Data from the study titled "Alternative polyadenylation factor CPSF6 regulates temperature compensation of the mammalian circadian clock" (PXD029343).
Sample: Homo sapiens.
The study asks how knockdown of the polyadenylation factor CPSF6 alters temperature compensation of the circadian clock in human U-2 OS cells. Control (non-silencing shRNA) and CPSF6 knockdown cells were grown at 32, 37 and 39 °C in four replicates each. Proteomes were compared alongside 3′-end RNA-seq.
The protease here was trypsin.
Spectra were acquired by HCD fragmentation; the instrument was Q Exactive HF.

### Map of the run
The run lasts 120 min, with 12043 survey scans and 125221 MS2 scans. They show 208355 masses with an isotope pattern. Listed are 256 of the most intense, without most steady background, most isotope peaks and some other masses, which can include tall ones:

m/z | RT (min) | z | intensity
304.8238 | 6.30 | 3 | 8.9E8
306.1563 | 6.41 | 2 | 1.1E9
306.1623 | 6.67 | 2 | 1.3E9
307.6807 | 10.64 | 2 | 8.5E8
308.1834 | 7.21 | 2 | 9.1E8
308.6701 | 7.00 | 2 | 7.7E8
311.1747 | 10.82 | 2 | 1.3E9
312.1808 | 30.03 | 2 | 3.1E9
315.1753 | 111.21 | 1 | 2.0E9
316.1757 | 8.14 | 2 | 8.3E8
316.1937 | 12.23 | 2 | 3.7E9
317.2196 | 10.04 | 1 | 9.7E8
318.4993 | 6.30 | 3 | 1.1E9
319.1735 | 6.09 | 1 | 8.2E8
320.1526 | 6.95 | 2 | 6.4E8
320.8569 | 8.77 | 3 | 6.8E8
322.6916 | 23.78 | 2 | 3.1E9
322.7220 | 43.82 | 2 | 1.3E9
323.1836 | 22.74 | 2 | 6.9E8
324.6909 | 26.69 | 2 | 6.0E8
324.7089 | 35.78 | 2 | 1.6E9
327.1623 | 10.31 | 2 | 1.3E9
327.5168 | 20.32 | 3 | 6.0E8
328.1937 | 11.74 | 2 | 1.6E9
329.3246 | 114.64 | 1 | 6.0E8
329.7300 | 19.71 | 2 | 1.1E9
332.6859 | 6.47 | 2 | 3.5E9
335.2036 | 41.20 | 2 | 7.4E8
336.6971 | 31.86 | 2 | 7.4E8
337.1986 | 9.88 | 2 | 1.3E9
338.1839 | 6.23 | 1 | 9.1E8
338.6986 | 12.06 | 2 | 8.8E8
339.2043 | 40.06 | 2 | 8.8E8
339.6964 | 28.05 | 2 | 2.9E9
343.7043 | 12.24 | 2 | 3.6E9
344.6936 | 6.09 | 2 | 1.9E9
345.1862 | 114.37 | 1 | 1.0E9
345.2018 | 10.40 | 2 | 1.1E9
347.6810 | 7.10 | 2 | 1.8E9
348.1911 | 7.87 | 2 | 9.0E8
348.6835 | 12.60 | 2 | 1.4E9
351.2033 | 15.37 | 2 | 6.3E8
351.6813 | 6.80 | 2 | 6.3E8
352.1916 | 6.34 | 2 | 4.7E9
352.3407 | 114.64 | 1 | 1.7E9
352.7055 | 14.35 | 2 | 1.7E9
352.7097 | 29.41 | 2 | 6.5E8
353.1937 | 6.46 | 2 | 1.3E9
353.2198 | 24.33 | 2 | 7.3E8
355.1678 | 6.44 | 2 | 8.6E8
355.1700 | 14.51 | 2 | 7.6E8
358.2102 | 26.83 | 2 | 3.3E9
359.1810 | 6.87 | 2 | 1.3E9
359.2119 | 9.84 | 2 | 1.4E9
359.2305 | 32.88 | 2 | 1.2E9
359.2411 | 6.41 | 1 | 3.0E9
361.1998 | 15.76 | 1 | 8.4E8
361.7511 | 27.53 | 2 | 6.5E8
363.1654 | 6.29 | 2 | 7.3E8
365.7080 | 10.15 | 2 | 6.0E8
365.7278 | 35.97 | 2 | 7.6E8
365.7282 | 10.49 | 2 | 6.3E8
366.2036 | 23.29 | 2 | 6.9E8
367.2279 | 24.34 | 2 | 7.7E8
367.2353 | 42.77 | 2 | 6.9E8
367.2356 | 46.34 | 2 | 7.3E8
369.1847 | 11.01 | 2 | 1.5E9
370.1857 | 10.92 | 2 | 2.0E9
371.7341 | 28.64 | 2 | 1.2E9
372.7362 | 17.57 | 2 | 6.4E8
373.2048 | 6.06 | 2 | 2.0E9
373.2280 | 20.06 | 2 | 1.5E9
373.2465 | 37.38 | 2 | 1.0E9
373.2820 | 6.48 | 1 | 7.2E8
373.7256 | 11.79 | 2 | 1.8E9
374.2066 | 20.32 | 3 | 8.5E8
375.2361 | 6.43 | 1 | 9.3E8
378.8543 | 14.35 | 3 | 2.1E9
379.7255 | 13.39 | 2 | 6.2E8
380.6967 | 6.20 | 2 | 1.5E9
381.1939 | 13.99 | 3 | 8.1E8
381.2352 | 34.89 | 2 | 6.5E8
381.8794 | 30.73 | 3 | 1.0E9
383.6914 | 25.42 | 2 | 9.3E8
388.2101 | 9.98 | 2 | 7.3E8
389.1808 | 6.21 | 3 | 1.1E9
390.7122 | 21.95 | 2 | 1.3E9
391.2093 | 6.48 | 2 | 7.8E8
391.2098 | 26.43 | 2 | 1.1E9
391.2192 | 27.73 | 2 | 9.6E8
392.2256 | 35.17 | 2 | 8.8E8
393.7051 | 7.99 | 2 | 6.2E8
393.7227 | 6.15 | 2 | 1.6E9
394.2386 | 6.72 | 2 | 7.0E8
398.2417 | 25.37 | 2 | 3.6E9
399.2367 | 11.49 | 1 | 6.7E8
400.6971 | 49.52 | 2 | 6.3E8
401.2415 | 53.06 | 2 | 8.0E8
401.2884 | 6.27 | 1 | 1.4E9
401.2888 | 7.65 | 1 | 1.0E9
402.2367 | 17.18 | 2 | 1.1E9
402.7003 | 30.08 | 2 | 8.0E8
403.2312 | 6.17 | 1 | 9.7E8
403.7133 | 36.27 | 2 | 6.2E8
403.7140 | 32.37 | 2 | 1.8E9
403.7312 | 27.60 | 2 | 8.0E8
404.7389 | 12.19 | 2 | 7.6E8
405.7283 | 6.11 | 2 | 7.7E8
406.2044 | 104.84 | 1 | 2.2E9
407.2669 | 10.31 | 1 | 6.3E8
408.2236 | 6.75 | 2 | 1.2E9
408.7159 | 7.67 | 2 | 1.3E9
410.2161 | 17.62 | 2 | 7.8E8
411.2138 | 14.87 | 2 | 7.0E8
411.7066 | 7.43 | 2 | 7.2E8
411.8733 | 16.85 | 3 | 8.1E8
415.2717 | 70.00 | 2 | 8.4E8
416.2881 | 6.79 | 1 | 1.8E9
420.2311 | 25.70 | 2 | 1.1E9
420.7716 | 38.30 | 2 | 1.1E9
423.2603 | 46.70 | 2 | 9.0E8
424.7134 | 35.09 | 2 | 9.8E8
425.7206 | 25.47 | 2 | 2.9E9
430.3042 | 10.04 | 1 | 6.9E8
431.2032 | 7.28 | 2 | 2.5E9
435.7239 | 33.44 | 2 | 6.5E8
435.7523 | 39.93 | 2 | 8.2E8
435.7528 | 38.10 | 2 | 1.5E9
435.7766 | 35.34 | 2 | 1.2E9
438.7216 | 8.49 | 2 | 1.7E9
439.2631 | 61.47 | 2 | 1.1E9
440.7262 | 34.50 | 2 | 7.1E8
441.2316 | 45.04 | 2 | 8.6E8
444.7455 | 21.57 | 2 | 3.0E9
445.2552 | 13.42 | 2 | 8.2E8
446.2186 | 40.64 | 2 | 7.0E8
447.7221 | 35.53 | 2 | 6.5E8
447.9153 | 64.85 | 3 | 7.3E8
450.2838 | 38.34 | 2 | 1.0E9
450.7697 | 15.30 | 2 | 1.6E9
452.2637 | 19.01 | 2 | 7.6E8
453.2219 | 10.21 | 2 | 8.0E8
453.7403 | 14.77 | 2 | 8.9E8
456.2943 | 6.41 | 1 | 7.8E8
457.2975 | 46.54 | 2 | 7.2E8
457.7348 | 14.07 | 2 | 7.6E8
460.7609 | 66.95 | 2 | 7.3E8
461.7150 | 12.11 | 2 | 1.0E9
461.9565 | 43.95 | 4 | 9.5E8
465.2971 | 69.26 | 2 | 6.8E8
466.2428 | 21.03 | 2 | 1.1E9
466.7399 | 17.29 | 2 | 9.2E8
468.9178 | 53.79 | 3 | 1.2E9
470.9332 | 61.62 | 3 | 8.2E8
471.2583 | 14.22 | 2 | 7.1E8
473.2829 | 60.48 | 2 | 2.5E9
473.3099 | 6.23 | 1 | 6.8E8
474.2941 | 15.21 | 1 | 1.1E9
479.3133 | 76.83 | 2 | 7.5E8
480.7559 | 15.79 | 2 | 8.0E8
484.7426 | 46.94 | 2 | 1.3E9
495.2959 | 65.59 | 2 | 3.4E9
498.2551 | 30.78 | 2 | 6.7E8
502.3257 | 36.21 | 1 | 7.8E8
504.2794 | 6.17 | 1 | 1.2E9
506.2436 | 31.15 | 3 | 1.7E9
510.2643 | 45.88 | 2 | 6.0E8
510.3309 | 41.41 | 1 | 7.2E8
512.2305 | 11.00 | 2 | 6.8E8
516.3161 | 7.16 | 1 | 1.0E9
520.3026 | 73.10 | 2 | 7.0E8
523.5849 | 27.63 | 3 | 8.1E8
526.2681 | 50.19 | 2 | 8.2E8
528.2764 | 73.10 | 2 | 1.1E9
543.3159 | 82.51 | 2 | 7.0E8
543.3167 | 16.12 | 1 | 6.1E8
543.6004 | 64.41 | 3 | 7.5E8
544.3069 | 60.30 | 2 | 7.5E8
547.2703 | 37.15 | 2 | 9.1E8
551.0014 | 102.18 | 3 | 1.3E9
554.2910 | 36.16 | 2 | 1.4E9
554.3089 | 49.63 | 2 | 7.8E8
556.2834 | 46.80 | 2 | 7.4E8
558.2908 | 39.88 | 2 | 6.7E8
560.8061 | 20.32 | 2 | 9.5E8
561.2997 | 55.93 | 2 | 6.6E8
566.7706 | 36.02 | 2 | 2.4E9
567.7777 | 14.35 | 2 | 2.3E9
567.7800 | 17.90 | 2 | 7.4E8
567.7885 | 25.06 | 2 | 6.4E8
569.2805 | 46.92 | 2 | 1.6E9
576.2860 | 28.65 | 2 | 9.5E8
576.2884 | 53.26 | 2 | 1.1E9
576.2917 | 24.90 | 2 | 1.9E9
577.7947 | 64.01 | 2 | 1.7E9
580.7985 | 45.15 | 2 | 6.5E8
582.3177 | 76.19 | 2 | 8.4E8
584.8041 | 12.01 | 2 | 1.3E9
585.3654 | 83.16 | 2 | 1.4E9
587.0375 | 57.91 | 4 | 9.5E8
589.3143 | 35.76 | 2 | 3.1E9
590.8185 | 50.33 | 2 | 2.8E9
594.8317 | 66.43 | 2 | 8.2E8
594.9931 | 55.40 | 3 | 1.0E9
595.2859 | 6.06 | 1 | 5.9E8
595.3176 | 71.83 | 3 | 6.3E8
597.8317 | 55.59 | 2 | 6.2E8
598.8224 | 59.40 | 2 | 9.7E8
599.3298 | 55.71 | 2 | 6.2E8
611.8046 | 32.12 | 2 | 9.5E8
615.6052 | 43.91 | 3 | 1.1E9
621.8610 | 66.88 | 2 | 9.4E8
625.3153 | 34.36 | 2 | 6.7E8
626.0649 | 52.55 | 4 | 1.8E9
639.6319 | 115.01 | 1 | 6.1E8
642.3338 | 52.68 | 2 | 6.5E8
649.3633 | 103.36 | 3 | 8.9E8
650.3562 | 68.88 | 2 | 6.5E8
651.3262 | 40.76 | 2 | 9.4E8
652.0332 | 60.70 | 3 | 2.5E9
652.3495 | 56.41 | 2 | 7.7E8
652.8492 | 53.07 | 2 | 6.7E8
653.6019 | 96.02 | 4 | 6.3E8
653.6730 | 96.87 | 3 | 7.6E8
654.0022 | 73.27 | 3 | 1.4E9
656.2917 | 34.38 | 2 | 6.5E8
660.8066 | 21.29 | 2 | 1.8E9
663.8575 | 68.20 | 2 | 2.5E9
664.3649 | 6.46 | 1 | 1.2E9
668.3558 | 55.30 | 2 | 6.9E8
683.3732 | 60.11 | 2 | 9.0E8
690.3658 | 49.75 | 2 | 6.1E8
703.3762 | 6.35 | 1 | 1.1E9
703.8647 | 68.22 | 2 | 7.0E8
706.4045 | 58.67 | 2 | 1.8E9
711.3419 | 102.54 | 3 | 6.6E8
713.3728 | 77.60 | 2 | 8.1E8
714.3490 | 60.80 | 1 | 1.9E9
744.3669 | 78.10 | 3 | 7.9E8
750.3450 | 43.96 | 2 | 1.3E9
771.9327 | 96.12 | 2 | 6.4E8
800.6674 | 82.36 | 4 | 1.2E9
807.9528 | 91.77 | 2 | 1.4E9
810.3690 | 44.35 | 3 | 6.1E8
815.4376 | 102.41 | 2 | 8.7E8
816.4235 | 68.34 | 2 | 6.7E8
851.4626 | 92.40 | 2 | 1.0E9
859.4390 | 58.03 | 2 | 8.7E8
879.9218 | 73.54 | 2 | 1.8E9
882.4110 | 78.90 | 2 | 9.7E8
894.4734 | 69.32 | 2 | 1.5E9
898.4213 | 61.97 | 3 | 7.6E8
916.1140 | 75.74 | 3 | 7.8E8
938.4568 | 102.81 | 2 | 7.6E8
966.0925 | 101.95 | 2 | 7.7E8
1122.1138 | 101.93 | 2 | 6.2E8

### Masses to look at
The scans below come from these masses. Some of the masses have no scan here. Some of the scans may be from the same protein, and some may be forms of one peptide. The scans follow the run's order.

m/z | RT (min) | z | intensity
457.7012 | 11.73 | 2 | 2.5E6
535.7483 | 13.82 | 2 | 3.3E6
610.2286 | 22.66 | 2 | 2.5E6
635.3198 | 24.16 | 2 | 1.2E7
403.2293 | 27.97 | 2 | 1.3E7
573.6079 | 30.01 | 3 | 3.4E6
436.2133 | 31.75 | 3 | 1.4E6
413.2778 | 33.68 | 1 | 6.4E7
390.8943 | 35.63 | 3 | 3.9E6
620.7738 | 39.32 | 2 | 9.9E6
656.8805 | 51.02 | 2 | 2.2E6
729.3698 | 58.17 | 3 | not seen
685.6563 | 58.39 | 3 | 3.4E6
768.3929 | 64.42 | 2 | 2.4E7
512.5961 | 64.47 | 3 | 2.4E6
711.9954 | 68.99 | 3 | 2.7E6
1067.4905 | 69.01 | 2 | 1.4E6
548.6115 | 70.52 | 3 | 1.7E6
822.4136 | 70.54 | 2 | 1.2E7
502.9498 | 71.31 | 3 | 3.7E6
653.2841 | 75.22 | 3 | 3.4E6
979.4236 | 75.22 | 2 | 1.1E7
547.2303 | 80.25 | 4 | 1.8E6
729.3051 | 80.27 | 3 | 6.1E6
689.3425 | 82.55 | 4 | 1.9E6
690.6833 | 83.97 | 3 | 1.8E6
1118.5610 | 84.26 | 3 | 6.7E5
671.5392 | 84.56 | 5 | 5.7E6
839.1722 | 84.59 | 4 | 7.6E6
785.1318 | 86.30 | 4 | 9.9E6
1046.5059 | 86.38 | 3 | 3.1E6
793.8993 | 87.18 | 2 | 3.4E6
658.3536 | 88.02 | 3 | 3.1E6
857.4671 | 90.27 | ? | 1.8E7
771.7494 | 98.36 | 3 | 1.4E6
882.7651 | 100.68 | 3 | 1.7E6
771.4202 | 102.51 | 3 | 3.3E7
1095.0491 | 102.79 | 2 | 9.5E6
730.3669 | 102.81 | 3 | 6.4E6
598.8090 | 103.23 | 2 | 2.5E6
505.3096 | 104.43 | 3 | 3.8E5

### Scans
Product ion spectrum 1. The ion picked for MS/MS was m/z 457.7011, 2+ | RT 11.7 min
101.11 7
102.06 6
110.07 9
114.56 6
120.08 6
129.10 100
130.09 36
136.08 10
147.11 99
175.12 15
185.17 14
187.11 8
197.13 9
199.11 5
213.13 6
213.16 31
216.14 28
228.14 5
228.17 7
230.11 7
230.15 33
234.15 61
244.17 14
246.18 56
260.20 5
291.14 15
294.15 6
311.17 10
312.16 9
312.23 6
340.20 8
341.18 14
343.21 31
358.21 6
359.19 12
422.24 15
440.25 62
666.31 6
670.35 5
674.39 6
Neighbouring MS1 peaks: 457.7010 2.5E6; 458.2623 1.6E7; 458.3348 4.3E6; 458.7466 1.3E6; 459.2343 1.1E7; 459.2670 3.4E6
Likeliest peptide: TM[Oxidation]EDFQK
Confidence: 95%
Fragment assignments:
101.11	Imm-K
102.06	Imm-E
120.08	Imm-F
129.10	y1-H2O
130.09	y1-NH3
147.11	y1
422.24	y3
666.31	y5

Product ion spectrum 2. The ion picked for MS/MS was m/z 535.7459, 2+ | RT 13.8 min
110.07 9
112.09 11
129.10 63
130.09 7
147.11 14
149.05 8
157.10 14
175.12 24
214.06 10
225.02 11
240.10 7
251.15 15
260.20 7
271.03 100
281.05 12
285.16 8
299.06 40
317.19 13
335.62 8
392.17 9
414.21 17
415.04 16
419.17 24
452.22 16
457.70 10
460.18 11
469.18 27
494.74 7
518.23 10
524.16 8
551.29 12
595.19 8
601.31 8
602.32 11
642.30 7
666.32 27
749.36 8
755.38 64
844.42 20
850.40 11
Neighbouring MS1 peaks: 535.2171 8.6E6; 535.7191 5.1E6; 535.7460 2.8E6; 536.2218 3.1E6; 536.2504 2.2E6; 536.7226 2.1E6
Likeliest peptide: GVTM[Oxidation]DVGM[Oxidation]TK
Confidence: 99%
Fragment assignments:
129.10	a2
130.09	y1-NH3
147.11	y1
157.10	b2
452.22	y4
457.70	y8++
551.29	y5
602.32	y6-CH4SO
666.32	y6
850.40	y8-CH4SO

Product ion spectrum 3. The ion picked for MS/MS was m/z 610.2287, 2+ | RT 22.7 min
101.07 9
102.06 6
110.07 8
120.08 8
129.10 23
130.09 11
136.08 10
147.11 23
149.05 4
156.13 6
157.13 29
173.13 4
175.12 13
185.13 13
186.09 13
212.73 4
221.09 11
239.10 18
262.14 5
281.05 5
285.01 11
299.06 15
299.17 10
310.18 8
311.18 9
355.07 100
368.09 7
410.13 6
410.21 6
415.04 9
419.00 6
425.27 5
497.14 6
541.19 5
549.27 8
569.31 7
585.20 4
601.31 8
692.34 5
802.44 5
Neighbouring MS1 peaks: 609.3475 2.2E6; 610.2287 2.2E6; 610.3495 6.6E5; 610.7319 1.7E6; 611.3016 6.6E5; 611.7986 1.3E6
Likeliest peptide: none found

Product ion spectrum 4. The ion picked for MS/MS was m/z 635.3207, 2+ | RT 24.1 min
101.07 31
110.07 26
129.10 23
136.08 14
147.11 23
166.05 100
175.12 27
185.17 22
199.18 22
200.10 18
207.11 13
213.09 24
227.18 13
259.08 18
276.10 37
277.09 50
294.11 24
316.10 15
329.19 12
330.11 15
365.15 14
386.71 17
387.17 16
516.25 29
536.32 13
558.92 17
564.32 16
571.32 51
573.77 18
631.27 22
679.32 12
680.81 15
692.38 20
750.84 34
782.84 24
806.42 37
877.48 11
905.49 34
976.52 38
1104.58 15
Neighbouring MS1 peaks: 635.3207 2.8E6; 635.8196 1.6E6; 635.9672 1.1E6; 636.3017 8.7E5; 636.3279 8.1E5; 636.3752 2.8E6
Likeliest peptide: ILEAHQNVAQM[Oxidation]
Confidence: 99%
Fragment assignments:
101.07	Imm-Q
110.07	Imm-H
166.05	y1
199.18	a2
200.10	AQ internal
227.18	b2
276.10	y2-H2O
277.09	y2-NH3
294.11	y2
365.15	y3
536.32	a5
564.32	b5
692.38	b6
806.42	b7
905.49	b8
976.52	b9
1104.58	b10

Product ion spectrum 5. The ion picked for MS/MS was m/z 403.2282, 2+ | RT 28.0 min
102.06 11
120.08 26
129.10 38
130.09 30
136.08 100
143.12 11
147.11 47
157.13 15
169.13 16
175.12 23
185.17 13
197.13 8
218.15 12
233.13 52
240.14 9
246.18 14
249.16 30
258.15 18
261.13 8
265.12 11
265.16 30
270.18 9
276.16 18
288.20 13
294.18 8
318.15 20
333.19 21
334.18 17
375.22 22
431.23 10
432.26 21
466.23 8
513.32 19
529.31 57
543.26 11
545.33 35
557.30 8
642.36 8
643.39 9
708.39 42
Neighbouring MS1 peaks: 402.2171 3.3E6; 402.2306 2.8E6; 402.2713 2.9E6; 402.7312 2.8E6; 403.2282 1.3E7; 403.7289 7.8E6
Likeliest peptide: PYGIVEK
Confidence: 99%
Fragment assignments:
102.06	Imm-E
129.10	y1-H2O
130.09	y1-NH3
136.08	Imm-Y
147.11	y1
233.13	a2
258.15	y2-H2O
261.13	b2
270.18	GIV internal
276.16	y2
318.15	b3
334.18	YGI internal
375.22	y3
431.23	b4
545.33	y5
708.39	y6

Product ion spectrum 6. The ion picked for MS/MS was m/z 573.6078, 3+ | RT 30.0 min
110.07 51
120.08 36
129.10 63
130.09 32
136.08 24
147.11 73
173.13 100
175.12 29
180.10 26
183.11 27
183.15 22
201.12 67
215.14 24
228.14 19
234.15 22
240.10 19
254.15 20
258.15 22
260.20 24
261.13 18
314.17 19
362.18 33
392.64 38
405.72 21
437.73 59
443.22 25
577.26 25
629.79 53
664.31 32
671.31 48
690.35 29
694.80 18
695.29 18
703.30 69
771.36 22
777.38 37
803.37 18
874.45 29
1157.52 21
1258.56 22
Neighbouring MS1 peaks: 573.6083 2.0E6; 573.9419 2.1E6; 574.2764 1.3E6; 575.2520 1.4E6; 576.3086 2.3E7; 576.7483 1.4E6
Likeliest peptide: LSIM[Oxidation]TSENHLNNSDK
Confidence: 99%
Fragment assignments:
110.07	Imm-H
129.10	y1-H2O
130.09	y1-NH3
147.11	y1
173.13	a2
183.11	b2-H2O
201.12	b2
228.14	LN internal
261.13	IM[Oxidation] internal
362.18	IM[Oxidation]T internal
577.26	y5
629.79	y11++
671.31	y12-CH4SO++
690.35	y6
694.80	y12-NH3++
695.29	y12-NH3++ M+1
703.30	y12++
771.36	y14-CH4SO++
803.37	y14++
1157.52	y10
1258.56	y11

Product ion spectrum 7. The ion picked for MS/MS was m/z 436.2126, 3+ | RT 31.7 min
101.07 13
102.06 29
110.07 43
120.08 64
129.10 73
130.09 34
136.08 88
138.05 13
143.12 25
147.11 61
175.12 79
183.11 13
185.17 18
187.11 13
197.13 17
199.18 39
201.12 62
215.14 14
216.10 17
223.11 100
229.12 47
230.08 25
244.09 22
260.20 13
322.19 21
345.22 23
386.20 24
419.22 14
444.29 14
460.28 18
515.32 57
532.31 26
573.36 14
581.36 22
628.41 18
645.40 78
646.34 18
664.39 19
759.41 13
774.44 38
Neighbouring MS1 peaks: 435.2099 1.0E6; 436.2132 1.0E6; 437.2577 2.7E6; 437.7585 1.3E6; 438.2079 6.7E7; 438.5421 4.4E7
Likeliest peptide: SYDNVM[Oxidation]HVGLR
Confidence: 80%
Close rivals: ITDDMDQVELK 10%
The fragments do not clearly separate these candidates.
Fragment assignments (top candidate):
110.07	Imm-H
136.08	Imm-Y
175.12	y1
223.11	a2
345.22	y3
444.29	y4
581.36	y5
664.39	y6-CH4SO

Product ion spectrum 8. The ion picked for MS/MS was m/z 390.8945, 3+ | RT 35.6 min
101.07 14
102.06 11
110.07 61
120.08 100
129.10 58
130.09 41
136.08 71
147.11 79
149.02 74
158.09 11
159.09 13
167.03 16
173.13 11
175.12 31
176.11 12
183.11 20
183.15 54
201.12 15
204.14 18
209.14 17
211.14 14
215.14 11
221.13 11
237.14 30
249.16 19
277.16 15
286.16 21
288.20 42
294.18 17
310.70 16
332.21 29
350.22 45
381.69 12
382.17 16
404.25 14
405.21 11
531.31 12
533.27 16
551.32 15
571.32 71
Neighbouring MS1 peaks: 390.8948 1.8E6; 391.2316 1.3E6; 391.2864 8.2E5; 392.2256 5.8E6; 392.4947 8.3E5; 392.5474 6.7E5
Likeliest peptide: HVILGTQQFK
Confidence: 75%
Fragment assignments:
101.07	Imm-Q
110.07	Imm-H
120.08	Imm-F
129.10	y1-H2O
130.09	y1-NH3
147.11	y1
209.14	a2
237.14	b2
277.16	y2-NH3
294.18	y2
332.21	b3-H2O
350.22	b3
405.21	y3-NH3
533.27	y4-NH3

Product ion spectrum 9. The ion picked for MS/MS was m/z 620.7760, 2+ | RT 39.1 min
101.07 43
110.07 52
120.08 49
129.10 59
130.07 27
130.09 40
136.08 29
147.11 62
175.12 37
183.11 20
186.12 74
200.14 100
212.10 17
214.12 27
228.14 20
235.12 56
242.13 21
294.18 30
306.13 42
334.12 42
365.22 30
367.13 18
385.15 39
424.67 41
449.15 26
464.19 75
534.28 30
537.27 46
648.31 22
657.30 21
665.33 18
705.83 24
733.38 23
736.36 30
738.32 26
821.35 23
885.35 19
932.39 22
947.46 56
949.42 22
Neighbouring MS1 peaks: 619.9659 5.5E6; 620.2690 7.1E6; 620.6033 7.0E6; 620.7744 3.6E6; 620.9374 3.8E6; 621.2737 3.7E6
Likeliest peptide: NLQM[Oxidation]WEEM[Oxidation]K
Confidence: 99%
Fragment assignments:
101.07	Imm-Q
129.10	y1-H2O
130.09	y1-NH3
147.11	y1
200.14	a2
228.14	b2
738.32	y5
821.35	y6-CH4SO
885.35	y6
Probably co-isolated: M[Oxidation]WDPHNDPNAQGDAFK, charge 3, m/z 620.27; its peaks: y2 294.18, b2 334.12, y3 365.22, b3 449.15, y5 537.27, y7 736.36, y9 947.46

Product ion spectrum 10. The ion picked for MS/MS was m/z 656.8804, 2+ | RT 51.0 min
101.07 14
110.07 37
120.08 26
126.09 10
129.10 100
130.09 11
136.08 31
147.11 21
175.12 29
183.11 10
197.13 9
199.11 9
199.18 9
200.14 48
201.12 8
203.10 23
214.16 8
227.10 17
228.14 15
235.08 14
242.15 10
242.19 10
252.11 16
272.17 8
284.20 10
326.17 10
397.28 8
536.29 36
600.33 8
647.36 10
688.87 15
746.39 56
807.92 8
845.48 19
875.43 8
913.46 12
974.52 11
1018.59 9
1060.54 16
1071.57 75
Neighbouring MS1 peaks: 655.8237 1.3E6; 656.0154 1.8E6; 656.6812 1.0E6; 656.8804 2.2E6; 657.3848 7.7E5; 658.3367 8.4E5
Likeliest peptide: not identified

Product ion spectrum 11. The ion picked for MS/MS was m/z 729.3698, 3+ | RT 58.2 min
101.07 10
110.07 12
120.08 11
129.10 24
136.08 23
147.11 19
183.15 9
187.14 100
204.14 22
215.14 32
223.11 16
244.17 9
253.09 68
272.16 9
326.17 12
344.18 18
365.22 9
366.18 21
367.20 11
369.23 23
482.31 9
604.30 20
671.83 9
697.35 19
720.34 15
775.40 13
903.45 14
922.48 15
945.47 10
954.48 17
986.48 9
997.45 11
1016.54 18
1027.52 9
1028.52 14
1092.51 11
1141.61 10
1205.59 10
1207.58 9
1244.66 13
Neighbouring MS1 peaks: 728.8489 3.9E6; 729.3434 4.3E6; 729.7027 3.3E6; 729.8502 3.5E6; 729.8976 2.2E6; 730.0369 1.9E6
Likeliest peptide: TIGVM[Dioxidation]TMVHGDNM[Oxidation]GLVLPPR
Confidence: 15%
Close rivals: TIGVMTM[Dioxidation]VHGDNM[Oxidation]GLVLPPR 15%; TIGVM[Dioxidation]TM[Oxidation]VHGDNMGLVLPPR 10%
The fragments leave the site open.
Fragment assignments (top candidate):
110.07	Imm-H
187.14	a2
215.14	b2
244.17	a3
272.16	b3
369.23	y3
482.31	y4
954.48	y18-CH4SO++
986.48	y18++

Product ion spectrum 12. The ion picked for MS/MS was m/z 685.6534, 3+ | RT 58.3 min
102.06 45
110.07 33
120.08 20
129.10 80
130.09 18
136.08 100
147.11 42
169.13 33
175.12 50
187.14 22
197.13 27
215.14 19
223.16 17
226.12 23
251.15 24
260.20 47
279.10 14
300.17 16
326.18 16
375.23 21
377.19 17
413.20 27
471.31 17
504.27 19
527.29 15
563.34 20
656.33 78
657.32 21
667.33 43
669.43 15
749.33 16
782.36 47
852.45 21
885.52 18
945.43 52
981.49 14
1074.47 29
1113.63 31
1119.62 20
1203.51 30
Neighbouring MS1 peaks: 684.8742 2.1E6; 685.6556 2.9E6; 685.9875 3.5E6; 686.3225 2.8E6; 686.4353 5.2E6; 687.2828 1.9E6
Likeliest peptide: DKPSVEPVEEYDYEDLK
Confidence: 99%
Fragment assignments:
102.06	Imm-E
129.10	y1-H2O
130.09	y1-NH3
136.08	Imm-Y
147.11	y1
169.13	PV-CO internal
197.13	PV internal
226.12	b2-H2O
260.20	y2
279.10	YD internal
326.18	VEP internal
375.23	y3
377.19	b7++
413.20	PSVE internal
504.27	y4
527.29	b5
656.33	b6
667.33	y5
782.36	y6
852.45	b8
981.49	b9
1074.47	y8
1203.51	y9

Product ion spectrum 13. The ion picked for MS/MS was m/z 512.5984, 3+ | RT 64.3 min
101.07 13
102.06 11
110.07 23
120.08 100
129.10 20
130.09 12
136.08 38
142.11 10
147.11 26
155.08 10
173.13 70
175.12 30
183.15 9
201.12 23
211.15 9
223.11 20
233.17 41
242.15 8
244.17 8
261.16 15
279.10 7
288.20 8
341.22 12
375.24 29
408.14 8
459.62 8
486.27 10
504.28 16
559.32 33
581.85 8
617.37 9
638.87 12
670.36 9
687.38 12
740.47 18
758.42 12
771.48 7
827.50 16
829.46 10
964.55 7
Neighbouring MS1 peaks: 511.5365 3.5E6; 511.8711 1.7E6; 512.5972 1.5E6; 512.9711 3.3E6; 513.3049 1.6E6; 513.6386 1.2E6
Likeliest peptide: SLYDEVAAQGEVVR
Confidence: 90%
Fragment assignments:
101.07	Imm-Q
102.06	Imm-E
136.08	Imm-Y
173.13	a2
175.12	y1
201.12	b2
242.15	VAA internal
408.14	YDE internal
559.32	y5
670.36	y6-NH3
687.38	y6
758.42	y7
829.46	y8

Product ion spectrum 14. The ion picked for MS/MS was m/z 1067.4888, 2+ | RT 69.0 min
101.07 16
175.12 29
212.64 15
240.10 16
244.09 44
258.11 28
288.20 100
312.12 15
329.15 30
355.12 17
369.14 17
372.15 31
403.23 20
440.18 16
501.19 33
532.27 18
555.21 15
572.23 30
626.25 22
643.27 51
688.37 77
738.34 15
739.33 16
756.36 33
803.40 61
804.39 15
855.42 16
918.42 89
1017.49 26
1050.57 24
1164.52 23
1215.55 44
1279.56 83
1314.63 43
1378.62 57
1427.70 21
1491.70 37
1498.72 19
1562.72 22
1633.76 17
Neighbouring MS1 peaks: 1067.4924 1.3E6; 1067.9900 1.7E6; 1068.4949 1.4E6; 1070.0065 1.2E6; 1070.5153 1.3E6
Likeliest peptide: DQQEAALVDM[Oxidation]VN[Deamidated]DGVEDLR
Confidence: 98%
Fragment assignments:
101.07	Imm-Q
175.12	y1
240.10	QE-H2O internal
244.09	b2
258.11	QE internal
288.20	y2
329.15	QEA internal
355.12	b3-NH3
372.15	b3
403.23	y3
501.19	b4
532.27	y4
555.21	b5-NH3
572.23	b5
626.25	b6-NH3
643.27	b6
688.37	y6
738.34	b7-H2O
739.33	b7-NH3
756.36	b7
803.40	y7
855.42	b8
918.42	y8
1017.49	y9
1164.52	y10
1215.55	y11-CH4SO
1279.56	y11
1378.62	y12
1427.70	y13-CH4SO
1491.70	y13
1562.72	y14
1633.76	y15

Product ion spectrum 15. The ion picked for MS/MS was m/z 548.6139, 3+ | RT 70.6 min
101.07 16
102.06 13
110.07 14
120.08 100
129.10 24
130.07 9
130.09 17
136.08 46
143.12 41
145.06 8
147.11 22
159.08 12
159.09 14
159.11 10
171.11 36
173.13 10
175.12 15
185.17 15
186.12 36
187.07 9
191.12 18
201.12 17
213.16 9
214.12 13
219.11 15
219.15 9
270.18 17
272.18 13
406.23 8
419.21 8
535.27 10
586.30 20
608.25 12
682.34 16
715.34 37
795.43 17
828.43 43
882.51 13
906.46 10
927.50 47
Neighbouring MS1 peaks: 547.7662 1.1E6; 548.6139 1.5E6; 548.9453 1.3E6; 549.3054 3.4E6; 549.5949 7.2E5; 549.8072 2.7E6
Likeliest peptide: FAGQM[Oxidation]GIQLFETSAK
Confidence: 99%
Fragment assignments:
101.07	Imm-Q
102.06	Imm-E
120.08	Imm-F
129.10	y1-H2O
130.09	y1-NH3
147.11	y1
191.12	a2
201.12	y2-NH3
219.11	b2
406.23	y4
535.27	y5
608.25	b6
682.34	y6
795.43	y7
906.46	y8-NH3
Probably co-isolated: AVVLEYFTR, charge 2, m/z 549.31; its peaks: b2 171.11, y1 175.12, b3 270.18, y4 586.30, y5 715.34, y6 828.43, y7 927.50

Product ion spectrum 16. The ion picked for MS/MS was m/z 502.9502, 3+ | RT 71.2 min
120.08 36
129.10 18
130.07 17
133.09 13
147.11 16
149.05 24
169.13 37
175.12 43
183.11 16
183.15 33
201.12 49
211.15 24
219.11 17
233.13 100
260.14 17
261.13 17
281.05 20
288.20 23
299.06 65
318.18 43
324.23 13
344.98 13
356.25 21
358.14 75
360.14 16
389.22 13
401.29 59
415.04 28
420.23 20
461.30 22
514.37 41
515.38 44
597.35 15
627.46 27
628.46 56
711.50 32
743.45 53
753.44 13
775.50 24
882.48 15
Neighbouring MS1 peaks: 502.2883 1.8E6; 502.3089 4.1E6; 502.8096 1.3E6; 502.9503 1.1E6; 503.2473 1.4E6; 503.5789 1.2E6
Likeliest peptide: PIVDSIEGVTHALR
Confidence: 85%
Fragment assignments:
175.12	y1
183.15	a2
211.15	b2
288.20	y2
597.35	y5
753.44	y7
882.48	y8

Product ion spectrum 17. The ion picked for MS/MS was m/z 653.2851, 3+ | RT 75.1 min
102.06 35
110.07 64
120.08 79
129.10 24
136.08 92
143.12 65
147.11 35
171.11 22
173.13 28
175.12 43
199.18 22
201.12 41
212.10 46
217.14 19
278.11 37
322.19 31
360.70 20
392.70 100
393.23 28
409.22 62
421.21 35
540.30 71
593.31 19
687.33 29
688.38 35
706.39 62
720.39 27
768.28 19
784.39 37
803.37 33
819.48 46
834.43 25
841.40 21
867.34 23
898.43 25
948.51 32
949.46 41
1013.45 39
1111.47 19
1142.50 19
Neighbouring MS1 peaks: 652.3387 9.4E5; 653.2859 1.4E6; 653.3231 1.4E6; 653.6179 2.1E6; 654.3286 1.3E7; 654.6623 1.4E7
Likeliest peptide: YNFPNPNPFVEDDM[Oxidation]DK
Confidence: 90%
Fragment assignments:
102.06	Imm-E
120.08	Imm-F
129.10	y1-H2O
136.08	Imm-Y
147.11	y1
278.11	b2
768.28	y6
867.34	y7
1111.47	y9

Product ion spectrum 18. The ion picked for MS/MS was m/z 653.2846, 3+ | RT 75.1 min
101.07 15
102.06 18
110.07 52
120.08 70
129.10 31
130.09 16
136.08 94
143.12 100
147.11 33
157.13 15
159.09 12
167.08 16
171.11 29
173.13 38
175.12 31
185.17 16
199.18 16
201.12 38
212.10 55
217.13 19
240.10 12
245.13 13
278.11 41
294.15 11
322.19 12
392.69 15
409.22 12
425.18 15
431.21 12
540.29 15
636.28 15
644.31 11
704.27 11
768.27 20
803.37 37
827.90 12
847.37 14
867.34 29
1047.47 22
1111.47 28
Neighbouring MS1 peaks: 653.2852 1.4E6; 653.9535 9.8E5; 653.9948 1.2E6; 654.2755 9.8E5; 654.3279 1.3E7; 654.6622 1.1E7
The same precursor as scan 17 and at about the same time. Recurring here: scan 17's b2, y1, y6, y7 and y9.
Likeliest peptide: YNFPNPNPFVEDDM[Oxidation]DK
Confidence: 90%
Fragment assignments:
102.06	Imm-E
120.08	Imm-F
129.10	y1-H2O
130.09	y1-NH3
136.08	Imm-Y
147.11	y1
278.11	b2
425.18	b3
636.28	b5
704.27	y6-CH4SO
768.27	y6
847.37	b7
867.34	y7
1047.47	y9-CH4SO
1111.47	y9

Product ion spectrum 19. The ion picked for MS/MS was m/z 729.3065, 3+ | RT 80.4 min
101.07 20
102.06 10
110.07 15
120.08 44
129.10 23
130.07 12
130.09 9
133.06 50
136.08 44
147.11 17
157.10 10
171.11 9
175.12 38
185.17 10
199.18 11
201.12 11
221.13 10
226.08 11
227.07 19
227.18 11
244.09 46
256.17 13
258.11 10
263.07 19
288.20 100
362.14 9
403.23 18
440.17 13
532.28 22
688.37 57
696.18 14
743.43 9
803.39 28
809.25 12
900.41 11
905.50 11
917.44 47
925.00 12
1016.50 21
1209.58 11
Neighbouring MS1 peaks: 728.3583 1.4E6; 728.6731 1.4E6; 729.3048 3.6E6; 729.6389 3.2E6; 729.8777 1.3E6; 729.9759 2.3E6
Compared with scan 14, the neutral mass is about 51.93 Da heavier. Recurring here: that scan's b2, y1, y2, y3, y4, y6 and y7.
Likeliest peptide: DQQEAALVDM[Oxidation]VNDGVEDLR and an iron(III) ion in place of three protons (+52.911 Da), position not fixed by the fragments
Confidence: 90%
Fragment assignments:
101.07	Imm-Q
102.06	Imm-E
129.10	GV-CO internal
157.10	GV internal
175.12	y1
226.08	b2-H2O
227.07	b2-NH3
244.09	b2
256.17	AAL internal
263.07	DM[Oxidation] internal
288.20	y2
362.14	VDM[Oxidation] internal
403.23	y3
532.28	y4
688.37	y6
696.18	b6
803.39	y7
900.41	y8-NH3
917.44	y8
1016.50	y9

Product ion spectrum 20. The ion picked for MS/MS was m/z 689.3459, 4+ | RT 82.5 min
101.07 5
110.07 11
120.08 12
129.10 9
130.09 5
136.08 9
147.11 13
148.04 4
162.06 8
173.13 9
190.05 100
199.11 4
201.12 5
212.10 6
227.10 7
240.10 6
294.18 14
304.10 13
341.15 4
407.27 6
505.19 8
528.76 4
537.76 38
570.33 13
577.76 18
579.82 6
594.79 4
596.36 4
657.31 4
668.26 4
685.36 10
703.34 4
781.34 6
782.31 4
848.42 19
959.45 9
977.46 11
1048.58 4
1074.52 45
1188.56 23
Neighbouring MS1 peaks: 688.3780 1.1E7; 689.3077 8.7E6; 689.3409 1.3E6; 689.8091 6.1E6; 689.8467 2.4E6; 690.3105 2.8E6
Likeliest peptide: HLEIFHTEFQNLLDADKNEDLGR
Confidence: 60%
Fragment assignments:
101.07	Imm-Q
110.07	Imm-H
120.08	Imm-F
703.34	y6
1074.52	b18-H2O++

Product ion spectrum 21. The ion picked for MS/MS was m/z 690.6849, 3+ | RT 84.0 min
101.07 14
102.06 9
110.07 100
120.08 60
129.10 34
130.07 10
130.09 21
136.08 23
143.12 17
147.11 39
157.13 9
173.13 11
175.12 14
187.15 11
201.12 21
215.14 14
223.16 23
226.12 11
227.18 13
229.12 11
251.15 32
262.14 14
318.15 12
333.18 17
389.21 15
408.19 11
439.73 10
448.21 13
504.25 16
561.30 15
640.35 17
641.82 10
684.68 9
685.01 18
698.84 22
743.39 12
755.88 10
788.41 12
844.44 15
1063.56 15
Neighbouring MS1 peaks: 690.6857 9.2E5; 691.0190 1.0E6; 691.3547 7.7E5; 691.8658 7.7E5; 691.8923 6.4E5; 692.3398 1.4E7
Likeliest peptide: HLEIFHTEFQNLLDADK
Confidence: 99%
Fragment assignments:
101.07	Imm-Q
102.06	Imm-E
110.07	Imm-H
120.08	Imm-F
129.10	y1-H2O
130.09	y1-NH3
147.11	y1
201.12	LD-CO internal
223.16	a2
227.18	LL internal
229.12	LD internal
251.15	b2
262.14	y2
333.18	y3
389.21	b6++
439.73	b7++
448.21	y4
504.25	b8++
640.35	b5
641.82	b10++
684.68	precursor-H2O+++
685.01	precursor-NH3+++
698.84	b11++
788.41	y7

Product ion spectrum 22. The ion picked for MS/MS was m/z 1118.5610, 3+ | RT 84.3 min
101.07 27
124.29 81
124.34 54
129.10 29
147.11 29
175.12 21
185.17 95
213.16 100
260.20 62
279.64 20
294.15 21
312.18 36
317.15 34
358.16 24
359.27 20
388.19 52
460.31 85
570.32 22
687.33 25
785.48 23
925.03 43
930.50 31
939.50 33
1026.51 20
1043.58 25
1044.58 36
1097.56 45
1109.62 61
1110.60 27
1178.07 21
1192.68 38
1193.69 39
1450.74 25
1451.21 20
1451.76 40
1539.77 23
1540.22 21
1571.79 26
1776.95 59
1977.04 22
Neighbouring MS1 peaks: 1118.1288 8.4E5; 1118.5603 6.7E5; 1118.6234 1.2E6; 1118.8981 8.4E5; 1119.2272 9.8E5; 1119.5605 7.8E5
Likeliest peptide: VILEDVAM[Oxidation]LHIKPDQFTYTSDHFETIM[Oxidation]K
Confidence: 60%
Fragment assignments:
101.07	Imm-Q
129.10	y1-H2O
147.11	y1
185.17	a2
213.16	b2
294.15	y2
570.32	b5
Probably co-isolated: STQAPLIIRPDSGNPLDTVLK, charge 2, m/z 1118.13; its peaks: y2 260.20, y3 359.27, b4 388.19, y4 460.31, y7 785.48

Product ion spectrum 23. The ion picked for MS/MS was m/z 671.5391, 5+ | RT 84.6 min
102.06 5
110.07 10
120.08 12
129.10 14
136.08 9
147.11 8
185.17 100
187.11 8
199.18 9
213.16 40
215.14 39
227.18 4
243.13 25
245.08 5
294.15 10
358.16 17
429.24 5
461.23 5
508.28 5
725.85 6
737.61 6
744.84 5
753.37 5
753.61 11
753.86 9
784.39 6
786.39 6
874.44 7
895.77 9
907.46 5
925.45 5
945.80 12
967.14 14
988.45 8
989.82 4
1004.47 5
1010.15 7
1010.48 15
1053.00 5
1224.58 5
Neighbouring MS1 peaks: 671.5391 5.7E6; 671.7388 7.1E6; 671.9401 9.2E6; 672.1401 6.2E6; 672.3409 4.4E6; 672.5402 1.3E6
Likeliest peptide: VILEDVAM[Oxidation]LHIKPDQFTYTSDHFETIM[Oxidation]K
Confidence: 90%
Fragment assignments:
102.06	Imm-E
110.07	Imm-H
120.08	Imm-F
129.10	y1-H2O
136.08	Imm-Y
147.11	y1
185.17	a2
199.18	IL-CO internal
213.16	b2
215.14	TI internal
227.18	IL internal
243.13	LE internal
245.08	ED internal
294.15	y2
358.16	LED internal
461.23	y7++
508.28	y4
744.84	y12++
784.39	y6
895.77	y22+++
967.14	y24+++
988.45	y16++
1010.15	y25+++
1010.48	y25+++ M+1
1224.58	y10

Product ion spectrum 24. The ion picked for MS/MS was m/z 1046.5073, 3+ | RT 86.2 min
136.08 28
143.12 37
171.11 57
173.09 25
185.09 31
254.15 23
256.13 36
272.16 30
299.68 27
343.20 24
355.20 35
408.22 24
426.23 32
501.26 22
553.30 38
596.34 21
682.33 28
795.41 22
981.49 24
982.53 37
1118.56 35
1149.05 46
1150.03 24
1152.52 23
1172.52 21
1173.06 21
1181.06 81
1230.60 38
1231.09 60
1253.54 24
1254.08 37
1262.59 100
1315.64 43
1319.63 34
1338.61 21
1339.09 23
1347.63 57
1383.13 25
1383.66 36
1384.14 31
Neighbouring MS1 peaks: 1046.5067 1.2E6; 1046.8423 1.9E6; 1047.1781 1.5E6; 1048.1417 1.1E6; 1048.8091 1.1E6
Likeliest peptide: VATTAGLYGSNLM[Oxidation]EHTEIDHWLEFSATK
Confidence: 90%
Fragment assignments:
136.08	Imm-Y
143.12	a2
171.11	b2
173.09	AT internal
254.15	b3-H2O
272.16	b3
343.20	TAGL internal
355.20	b4-H2O
426.23	b5-H2O
501.26	b6
553.30	y5
596.34	b7-H2O
682.33	y6
795.41	y7
981.49	y8
1118.56	y9
1152.52	y19++
1172.52	y20-NH3++
1181.06	y20++
1254.08	y21-NH3++
1262.59	y21++
1338.61	y23-H2O++
1339.09	y23-NH3++
1347.63	y23++
1383.13	y24++

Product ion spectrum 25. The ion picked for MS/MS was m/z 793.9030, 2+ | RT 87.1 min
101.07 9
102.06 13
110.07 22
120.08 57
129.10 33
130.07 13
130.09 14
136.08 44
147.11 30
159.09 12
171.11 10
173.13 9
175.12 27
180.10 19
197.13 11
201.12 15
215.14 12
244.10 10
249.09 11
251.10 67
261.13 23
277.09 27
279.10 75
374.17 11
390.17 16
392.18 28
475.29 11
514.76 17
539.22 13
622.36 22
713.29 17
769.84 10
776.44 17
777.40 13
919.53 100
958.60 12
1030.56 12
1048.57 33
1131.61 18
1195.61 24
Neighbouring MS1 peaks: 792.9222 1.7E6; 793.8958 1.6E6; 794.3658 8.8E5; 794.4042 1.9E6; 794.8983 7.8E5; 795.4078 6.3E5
Likeliest peptide: DYIM[Oxidation]EPSIFNTLK
Confidence: 90%
Fragment assignments:
102.06	Imm-E
120.08	Imm-F
129.10	y1-H2O
130.09	y1-NH3
136.08	Imm-Y
147.11	y1
173.13	SI-CO internal
197.13	TL-H2O internal
201.12	SI internal
215.14	TL internal
249.09	M[Oxidation]E-CO internal
251.10	a2
261.13	IM[Oxidation] internal
277.09	M[Oxidation]E internal
279.10	b2
374.17	b3-H2O
390.17	IM[Oxidation]E internal
392.18	b3
475.29	y4
539.22	b4
622.36	y5
919.53	y8
1030.56	y9-H2O
1048.57	y9
1131.61	y10-CH4SO
1195.61	y10

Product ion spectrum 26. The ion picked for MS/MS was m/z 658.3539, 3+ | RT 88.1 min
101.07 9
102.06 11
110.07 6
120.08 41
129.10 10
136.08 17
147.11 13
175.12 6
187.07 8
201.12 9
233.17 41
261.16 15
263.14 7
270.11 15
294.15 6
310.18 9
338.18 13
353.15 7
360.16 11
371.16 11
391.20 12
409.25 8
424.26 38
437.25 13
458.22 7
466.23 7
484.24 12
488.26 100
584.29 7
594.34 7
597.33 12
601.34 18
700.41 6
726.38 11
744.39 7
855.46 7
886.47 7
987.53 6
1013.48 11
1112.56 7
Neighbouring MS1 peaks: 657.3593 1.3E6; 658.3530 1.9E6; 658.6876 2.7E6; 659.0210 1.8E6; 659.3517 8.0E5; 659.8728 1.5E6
Likeliest peptide: IFPGDTILETGEVIPPM[Oxidation]K
Confidence: 99%
Fragment assignments:
102.06	Imm-E
120.08	Imm-F
129.10	y1-H2O
147.11	y1
187.07	GE internal
233.17	a2
261.16	b2
270.11	PGD internal
294.15	y2
371.16	PGDT internal
391.20	y3
424.26	y4-CH4SO
484.24	PGDTI internal
488.26	y4
597.33	PGDTIL internal
601.34	y5
700.41	y6
726.38	b7-H2O
744.39	b7
886.47	y8
987.53	y9

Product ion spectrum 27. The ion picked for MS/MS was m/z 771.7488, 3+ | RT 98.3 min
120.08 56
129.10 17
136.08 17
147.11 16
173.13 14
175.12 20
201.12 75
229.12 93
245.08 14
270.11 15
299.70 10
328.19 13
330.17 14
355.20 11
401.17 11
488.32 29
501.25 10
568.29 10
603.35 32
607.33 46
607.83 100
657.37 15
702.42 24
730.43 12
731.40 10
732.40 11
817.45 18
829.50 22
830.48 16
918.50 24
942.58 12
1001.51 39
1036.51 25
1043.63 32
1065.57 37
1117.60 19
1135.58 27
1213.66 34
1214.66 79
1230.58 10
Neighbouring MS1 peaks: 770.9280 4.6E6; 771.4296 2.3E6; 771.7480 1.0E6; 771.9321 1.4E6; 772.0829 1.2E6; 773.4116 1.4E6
Likeliest peptide: ENILHVSENVIFTDVN[Deamidated]SILR
Confidence: 98%
Fragment assignments:
120.08	Imm-F
175.12	y1
488.32	y4
568.29	b10++
603.35	y5
702.42	y6
817.45	y7
918.50	y8
1036.51	b9
1065.57	y9
1135.58	b10

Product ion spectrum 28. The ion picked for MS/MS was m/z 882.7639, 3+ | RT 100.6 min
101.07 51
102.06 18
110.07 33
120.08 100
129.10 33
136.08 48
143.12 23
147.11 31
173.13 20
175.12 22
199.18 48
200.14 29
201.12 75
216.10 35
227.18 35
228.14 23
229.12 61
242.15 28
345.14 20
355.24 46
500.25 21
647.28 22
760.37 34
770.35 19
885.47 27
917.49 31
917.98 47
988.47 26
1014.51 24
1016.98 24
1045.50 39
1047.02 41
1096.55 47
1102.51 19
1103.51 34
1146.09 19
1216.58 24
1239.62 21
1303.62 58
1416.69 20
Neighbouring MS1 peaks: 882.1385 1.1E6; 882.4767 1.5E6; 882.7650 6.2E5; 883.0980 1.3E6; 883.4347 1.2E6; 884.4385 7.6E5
Likeliest peptide: VESGALGPEENFLSLDDILM[Oxidation]SHEK
Confidence: 99%
Fragment assignments:
102.06	Imm-E
110.07	Imm-H
120.08	Imm-F
129.10	y1-H2O
147.11	y1
199.18	IL-CO internal
201.12	a2
216.10	SGA internal
227.18	IL internal
229.12	b2
242.15	GAL internal
345.14	ESGA internal
500.25	y4
647.28	y5
760.37	y6
988.47	y8
1016.98	y17++
1045.50	y18++
1103.51	y9
1216.58	y10
1239.62	y11-CH4SO
1303.62	y11
1416.69	y12

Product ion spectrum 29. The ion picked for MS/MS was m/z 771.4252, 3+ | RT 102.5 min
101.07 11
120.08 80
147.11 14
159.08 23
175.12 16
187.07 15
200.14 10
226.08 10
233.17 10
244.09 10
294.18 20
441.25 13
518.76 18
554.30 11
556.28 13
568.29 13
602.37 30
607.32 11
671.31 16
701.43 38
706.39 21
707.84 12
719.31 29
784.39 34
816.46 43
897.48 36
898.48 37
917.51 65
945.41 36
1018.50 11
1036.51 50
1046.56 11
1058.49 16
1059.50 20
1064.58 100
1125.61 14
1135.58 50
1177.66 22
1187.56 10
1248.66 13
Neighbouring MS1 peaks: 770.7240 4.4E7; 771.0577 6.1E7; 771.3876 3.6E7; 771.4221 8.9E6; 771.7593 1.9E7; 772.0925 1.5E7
Relative to scan 27, the neutral mass is about 0.97 Da lighter. Recurring here: scan 27's b9, b10, b10++ and y1. Moved by the same mass: that scan's y6 to 701.43, y7 to 816.46, y8 to 917.51, y9 to 1064.58.
Likeliest peptide: ENILHVSENVIFTDVNSILR
Confidence: 90%
Fragment assignments:
120.08	Imm-F
175.12	y1
226.08	b2-H2O
244.09	b2
518.76	b9++
568.29	b10++
602.37	y5
607.32	b5
701.43	y6
706.39	b6
816.46	y7
917.51	y8
1018.50	b9-H2O
1036.51	b9
1046.56	y9-H2O
1064.58	y9
1135.58	b10
1177.66	y10
1248.66	b11

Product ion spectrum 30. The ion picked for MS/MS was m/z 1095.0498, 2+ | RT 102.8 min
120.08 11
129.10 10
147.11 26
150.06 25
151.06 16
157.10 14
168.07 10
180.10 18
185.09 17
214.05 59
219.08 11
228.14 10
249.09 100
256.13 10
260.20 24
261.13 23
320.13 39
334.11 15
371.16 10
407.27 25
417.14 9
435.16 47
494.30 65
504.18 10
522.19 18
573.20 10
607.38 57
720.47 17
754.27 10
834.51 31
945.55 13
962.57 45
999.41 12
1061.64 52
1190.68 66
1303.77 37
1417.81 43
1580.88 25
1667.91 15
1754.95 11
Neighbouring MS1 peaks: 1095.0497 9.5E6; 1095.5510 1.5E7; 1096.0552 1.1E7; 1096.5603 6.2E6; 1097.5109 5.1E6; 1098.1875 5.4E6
Likeliest peptide: TM[Oxidation]ADSSYNLEVQNILSFLK
Confidence: 99%
Fragment assignments:
120.08	Imm-F
129.10	y1-H2O
147.11	y1
185.09	b2-CH4SO
219.08	M[Oxidation]A internal
228.14	NL internal
249.09	b2
256.13	b3-CH4SO
260.20	y2
320.13	b3
334.11	M[Oxidation]AD internal
371.16	b4-CH4SO
407.27	y3
417.14	b4-H2O
435.16	b4
494.30	y4
504.18	b5-H2O
522.19	b5
607.38	y5
720.47	y6
754.27	b7-H2O
834.51	y7
945.55	y8-NH3
962.57	y8
999.41	b9
1061.64	y9
1190.68	y10
1303.77	y11
1417.81	y12
1580.88	y13
1667.91	y14
1754.95	y15

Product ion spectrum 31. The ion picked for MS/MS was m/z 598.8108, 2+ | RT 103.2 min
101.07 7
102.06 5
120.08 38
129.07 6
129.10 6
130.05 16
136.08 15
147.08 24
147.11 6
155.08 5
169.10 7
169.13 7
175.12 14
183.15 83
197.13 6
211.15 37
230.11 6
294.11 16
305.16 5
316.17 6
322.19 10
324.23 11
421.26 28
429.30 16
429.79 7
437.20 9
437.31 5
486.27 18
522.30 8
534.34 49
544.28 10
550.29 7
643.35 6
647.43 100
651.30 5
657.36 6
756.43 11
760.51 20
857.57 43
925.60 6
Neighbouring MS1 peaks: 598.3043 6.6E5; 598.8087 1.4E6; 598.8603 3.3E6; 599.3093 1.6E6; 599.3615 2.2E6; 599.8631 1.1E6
Likeliest peptide: VPAFLDLFM[Oxidation]Q
Confidence: 85%
Fragment assignments:
101.07	Imm-Q
120.08	Imm-F
129.07	y1-H2O
130.05	y1-NH3
147.08	y1
169.13	a2
197.13	b2
230.11	y2-CH4SO
294.11	y2
643.35	b6
756.43	b7

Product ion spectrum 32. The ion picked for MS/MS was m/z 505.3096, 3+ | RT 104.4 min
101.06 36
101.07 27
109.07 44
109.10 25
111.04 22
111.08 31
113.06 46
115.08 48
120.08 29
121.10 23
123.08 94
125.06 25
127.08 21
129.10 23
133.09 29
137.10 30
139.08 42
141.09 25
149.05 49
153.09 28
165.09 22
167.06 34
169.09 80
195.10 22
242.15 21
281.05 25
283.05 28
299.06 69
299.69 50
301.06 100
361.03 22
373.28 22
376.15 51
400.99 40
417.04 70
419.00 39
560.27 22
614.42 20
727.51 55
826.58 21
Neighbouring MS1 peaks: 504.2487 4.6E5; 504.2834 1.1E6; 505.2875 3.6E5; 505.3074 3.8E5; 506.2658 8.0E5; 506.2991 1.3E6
Likeliest peptide: M[Oxidation]DILAQVLQILLK
Confidence: 90%
Fragment assignments:
101.07	Imm-Q
129.10	y1-H2O
373.28	y3
376.15	b3
560.27	b5
614.42	y5
727.51	y6
826.58	y7

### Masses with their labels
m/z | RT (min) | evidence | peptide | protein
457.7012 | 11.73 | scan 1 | TM[Oxidation]EDFQK | EPRS1
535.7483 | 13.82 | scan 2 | GVTM[Oxidation]DVGM[Oxidation]TK | HBS1L
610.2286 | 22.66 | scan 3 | unknown | -
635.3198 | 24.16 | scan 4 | ILEAHQNVAQM[Oxidation] | FERMT2 (or a close relative)
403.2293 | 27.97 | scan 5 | PYGIVEK | NDUFB6
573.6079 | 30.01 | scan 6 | LSIM[Oxidation]TSENHLNNSDK | FERMT2
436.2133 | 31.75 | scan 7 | SYDNVM[Oxidation]HVGLR (uncertain) | MAP3K4, if the peptide is right
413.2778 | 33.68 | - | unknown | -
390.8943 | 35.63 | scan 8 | HVILGTQQFK (uncertain) | EIF3D, if the peptide is right
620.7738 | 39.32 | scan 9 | NLQM[Oxidation]WEEM[Oxidation]K | EPRS1
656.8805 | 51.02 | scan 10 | unknown | -
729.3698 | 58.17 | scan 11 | TIGVM[Dioxidation]TMVHGDNM[Oxidation]GLVLPPR (only a guess) | EPRS1, if the peptide is right
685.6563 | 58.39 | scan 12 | DKPSVEPVEEYDYEDLK | HBS1L
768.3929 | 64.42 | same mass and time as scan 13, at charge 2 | SLYDEVAAQGEVVR | EPRS1
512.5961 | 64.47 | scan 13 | SLYDEVAAQGEVVR | EPRS1
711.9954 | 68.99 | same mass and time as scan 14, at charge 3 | DQQEAALVDM[Oxidation]VN[Deamidated]DGVEDLR | GSTP1
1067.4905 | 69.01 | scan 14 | DQQEAALVDM[Oxidation]VN[Deamidated]DGVEDLR | GSTP1
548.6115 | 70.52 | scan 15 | FAGQM[Oxidation]GIQLFETSAK | RAB35
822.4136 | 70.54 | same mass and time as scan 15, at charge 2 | FAGQM[Oxidation]GIQLFETSAK | RAB35
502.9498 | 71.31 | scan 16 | PIVDSIEGVTHALR | EPRS1
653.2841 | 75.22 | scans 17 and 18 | YNFPNPNPFVEDDM[Oxidation]DK | EIF3D
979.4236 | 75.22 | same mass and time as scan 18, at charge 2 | YNFPNPNPFVEDDM[Oxidation]DK | EIF3D
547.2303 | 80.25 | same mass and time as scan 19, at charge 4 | DQQEAALVDM[Oxidation]VNDGVEDLR with an iron(III) ion in place of three protons (+52.911 Da); the site is not settled | GSTP1
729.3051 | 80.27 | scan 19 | DQQEAALVDM[Oxidation]VNDGVEDLR with an iron(III) ion in place of three protons (+52.911 Da) (unlocalised) | GSTP1
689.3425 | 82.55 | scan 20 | HLEIFHTEFQNLLDADKNEDLGR (uncertain) | CUL1, if the peptide is right
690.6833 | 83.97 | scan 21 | HLEIFHTEFQNLLDADK | CUL1
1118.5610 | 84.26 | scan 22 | VILEDVAM[Oxidation]LHIKPDQFTYTSDHFETIM[Oxidation]K (uncertain) | EPRS1, if the peptide is right
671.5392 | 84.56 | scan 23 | VILEDVAM[Oxidation]LHIKPDQFTYTSDHFETIM[Oxidation]K | EPRS1
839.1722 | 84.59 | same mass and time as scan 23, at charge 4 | VILEDVAM[Oxidation]LHIKPDQFTYTSDHFETIM[Oxidation]K | EPRS1
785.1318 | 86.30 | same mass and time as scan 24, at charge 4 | VATTAGLYGSNLM[Oxidation]EHTEIDHWLEFSATK | EPRS1
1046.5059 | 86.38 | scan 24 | VATTAGLYGSNLM[Oxidation]EHTEIDHWLEFSATK | EPRS1
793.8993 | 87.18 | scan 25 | DYIM[Oxidation]EPSIFNTLK | NELFCD
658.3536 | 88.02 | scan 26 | IFPGDTILETGEVIPPM[Oxidation]K | NDUFB6
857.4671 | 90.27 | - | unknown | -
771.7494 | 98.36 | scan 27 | ENILHVSENVIFTDVN[Deamidated]SILR | EPRS1
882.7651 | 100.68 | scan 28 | VESGALGPEENFLSLDDILM[Oxidation]SHEK | GINS3
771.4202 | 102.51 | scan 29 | ENILHVSENVIFTDVNSILR | EPRS1
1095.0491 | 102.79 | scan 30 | TM[Oxidation]ADSSYNLEVQNILSFLK | FERMT2
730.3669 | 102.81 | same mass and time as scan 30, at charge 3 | TM[Oxidation]ADSSYNLEVQNILSFLK | FERMT2
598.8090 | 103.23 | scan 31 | VPAFLDLFM[Oxidation]Q | NELFCD
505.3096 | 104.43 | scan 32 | M[Oxidation]DILAQVLQILLK | CUL1

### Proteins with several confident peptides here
- Scans 1, 9, 13, 16, 23, 24, 27 and 29: 7 peptides of Bifunctional glutamate/proline--tRNA ligase (EPRS1, P07814). These scans cover residues 37-56, 61-88, 251-278, 319-327, 382-395, 825-838 and 1429-1435 of its 1512 residues. Scans 11 and 22 may belong here too.
- Scans 2 and 12: 2 peptides of HBS1-like protein (HBS1L, Q9Y450). These scans cover residues 46-62 and 323-332 of its 684 residues.
- Scans 4, 6 and 30: 3 peptides of Fermitin family homolog 2 (FERMT2, Q96AC1). These scans cover residues 327-341, 479-497 and 539-549 of its 680 residues. 1 of the peptides could also come from a close relative.
- Scans 5 and 26: 2 peptides of NADH dehydrogenase [ubiquinone] 1 beta subcomplex subunit 6 (NDUFB6, O95139). These scans cover residues 94-100 and 104-121 of its 128 residues.
- Scans 21 and 32: 2 peptides of Cullin-1 (CUL1, Q13616). These scans cover residues 299-315 and 633-645 of its 776 residues. Scan 20 may belong here too.
- Scans 25 and 31: 2 peptides of Negative elongation factor C/D (NELFCD, Q8IXH7). These scans cover residues 55-67 and 330-339 of its 590 residues.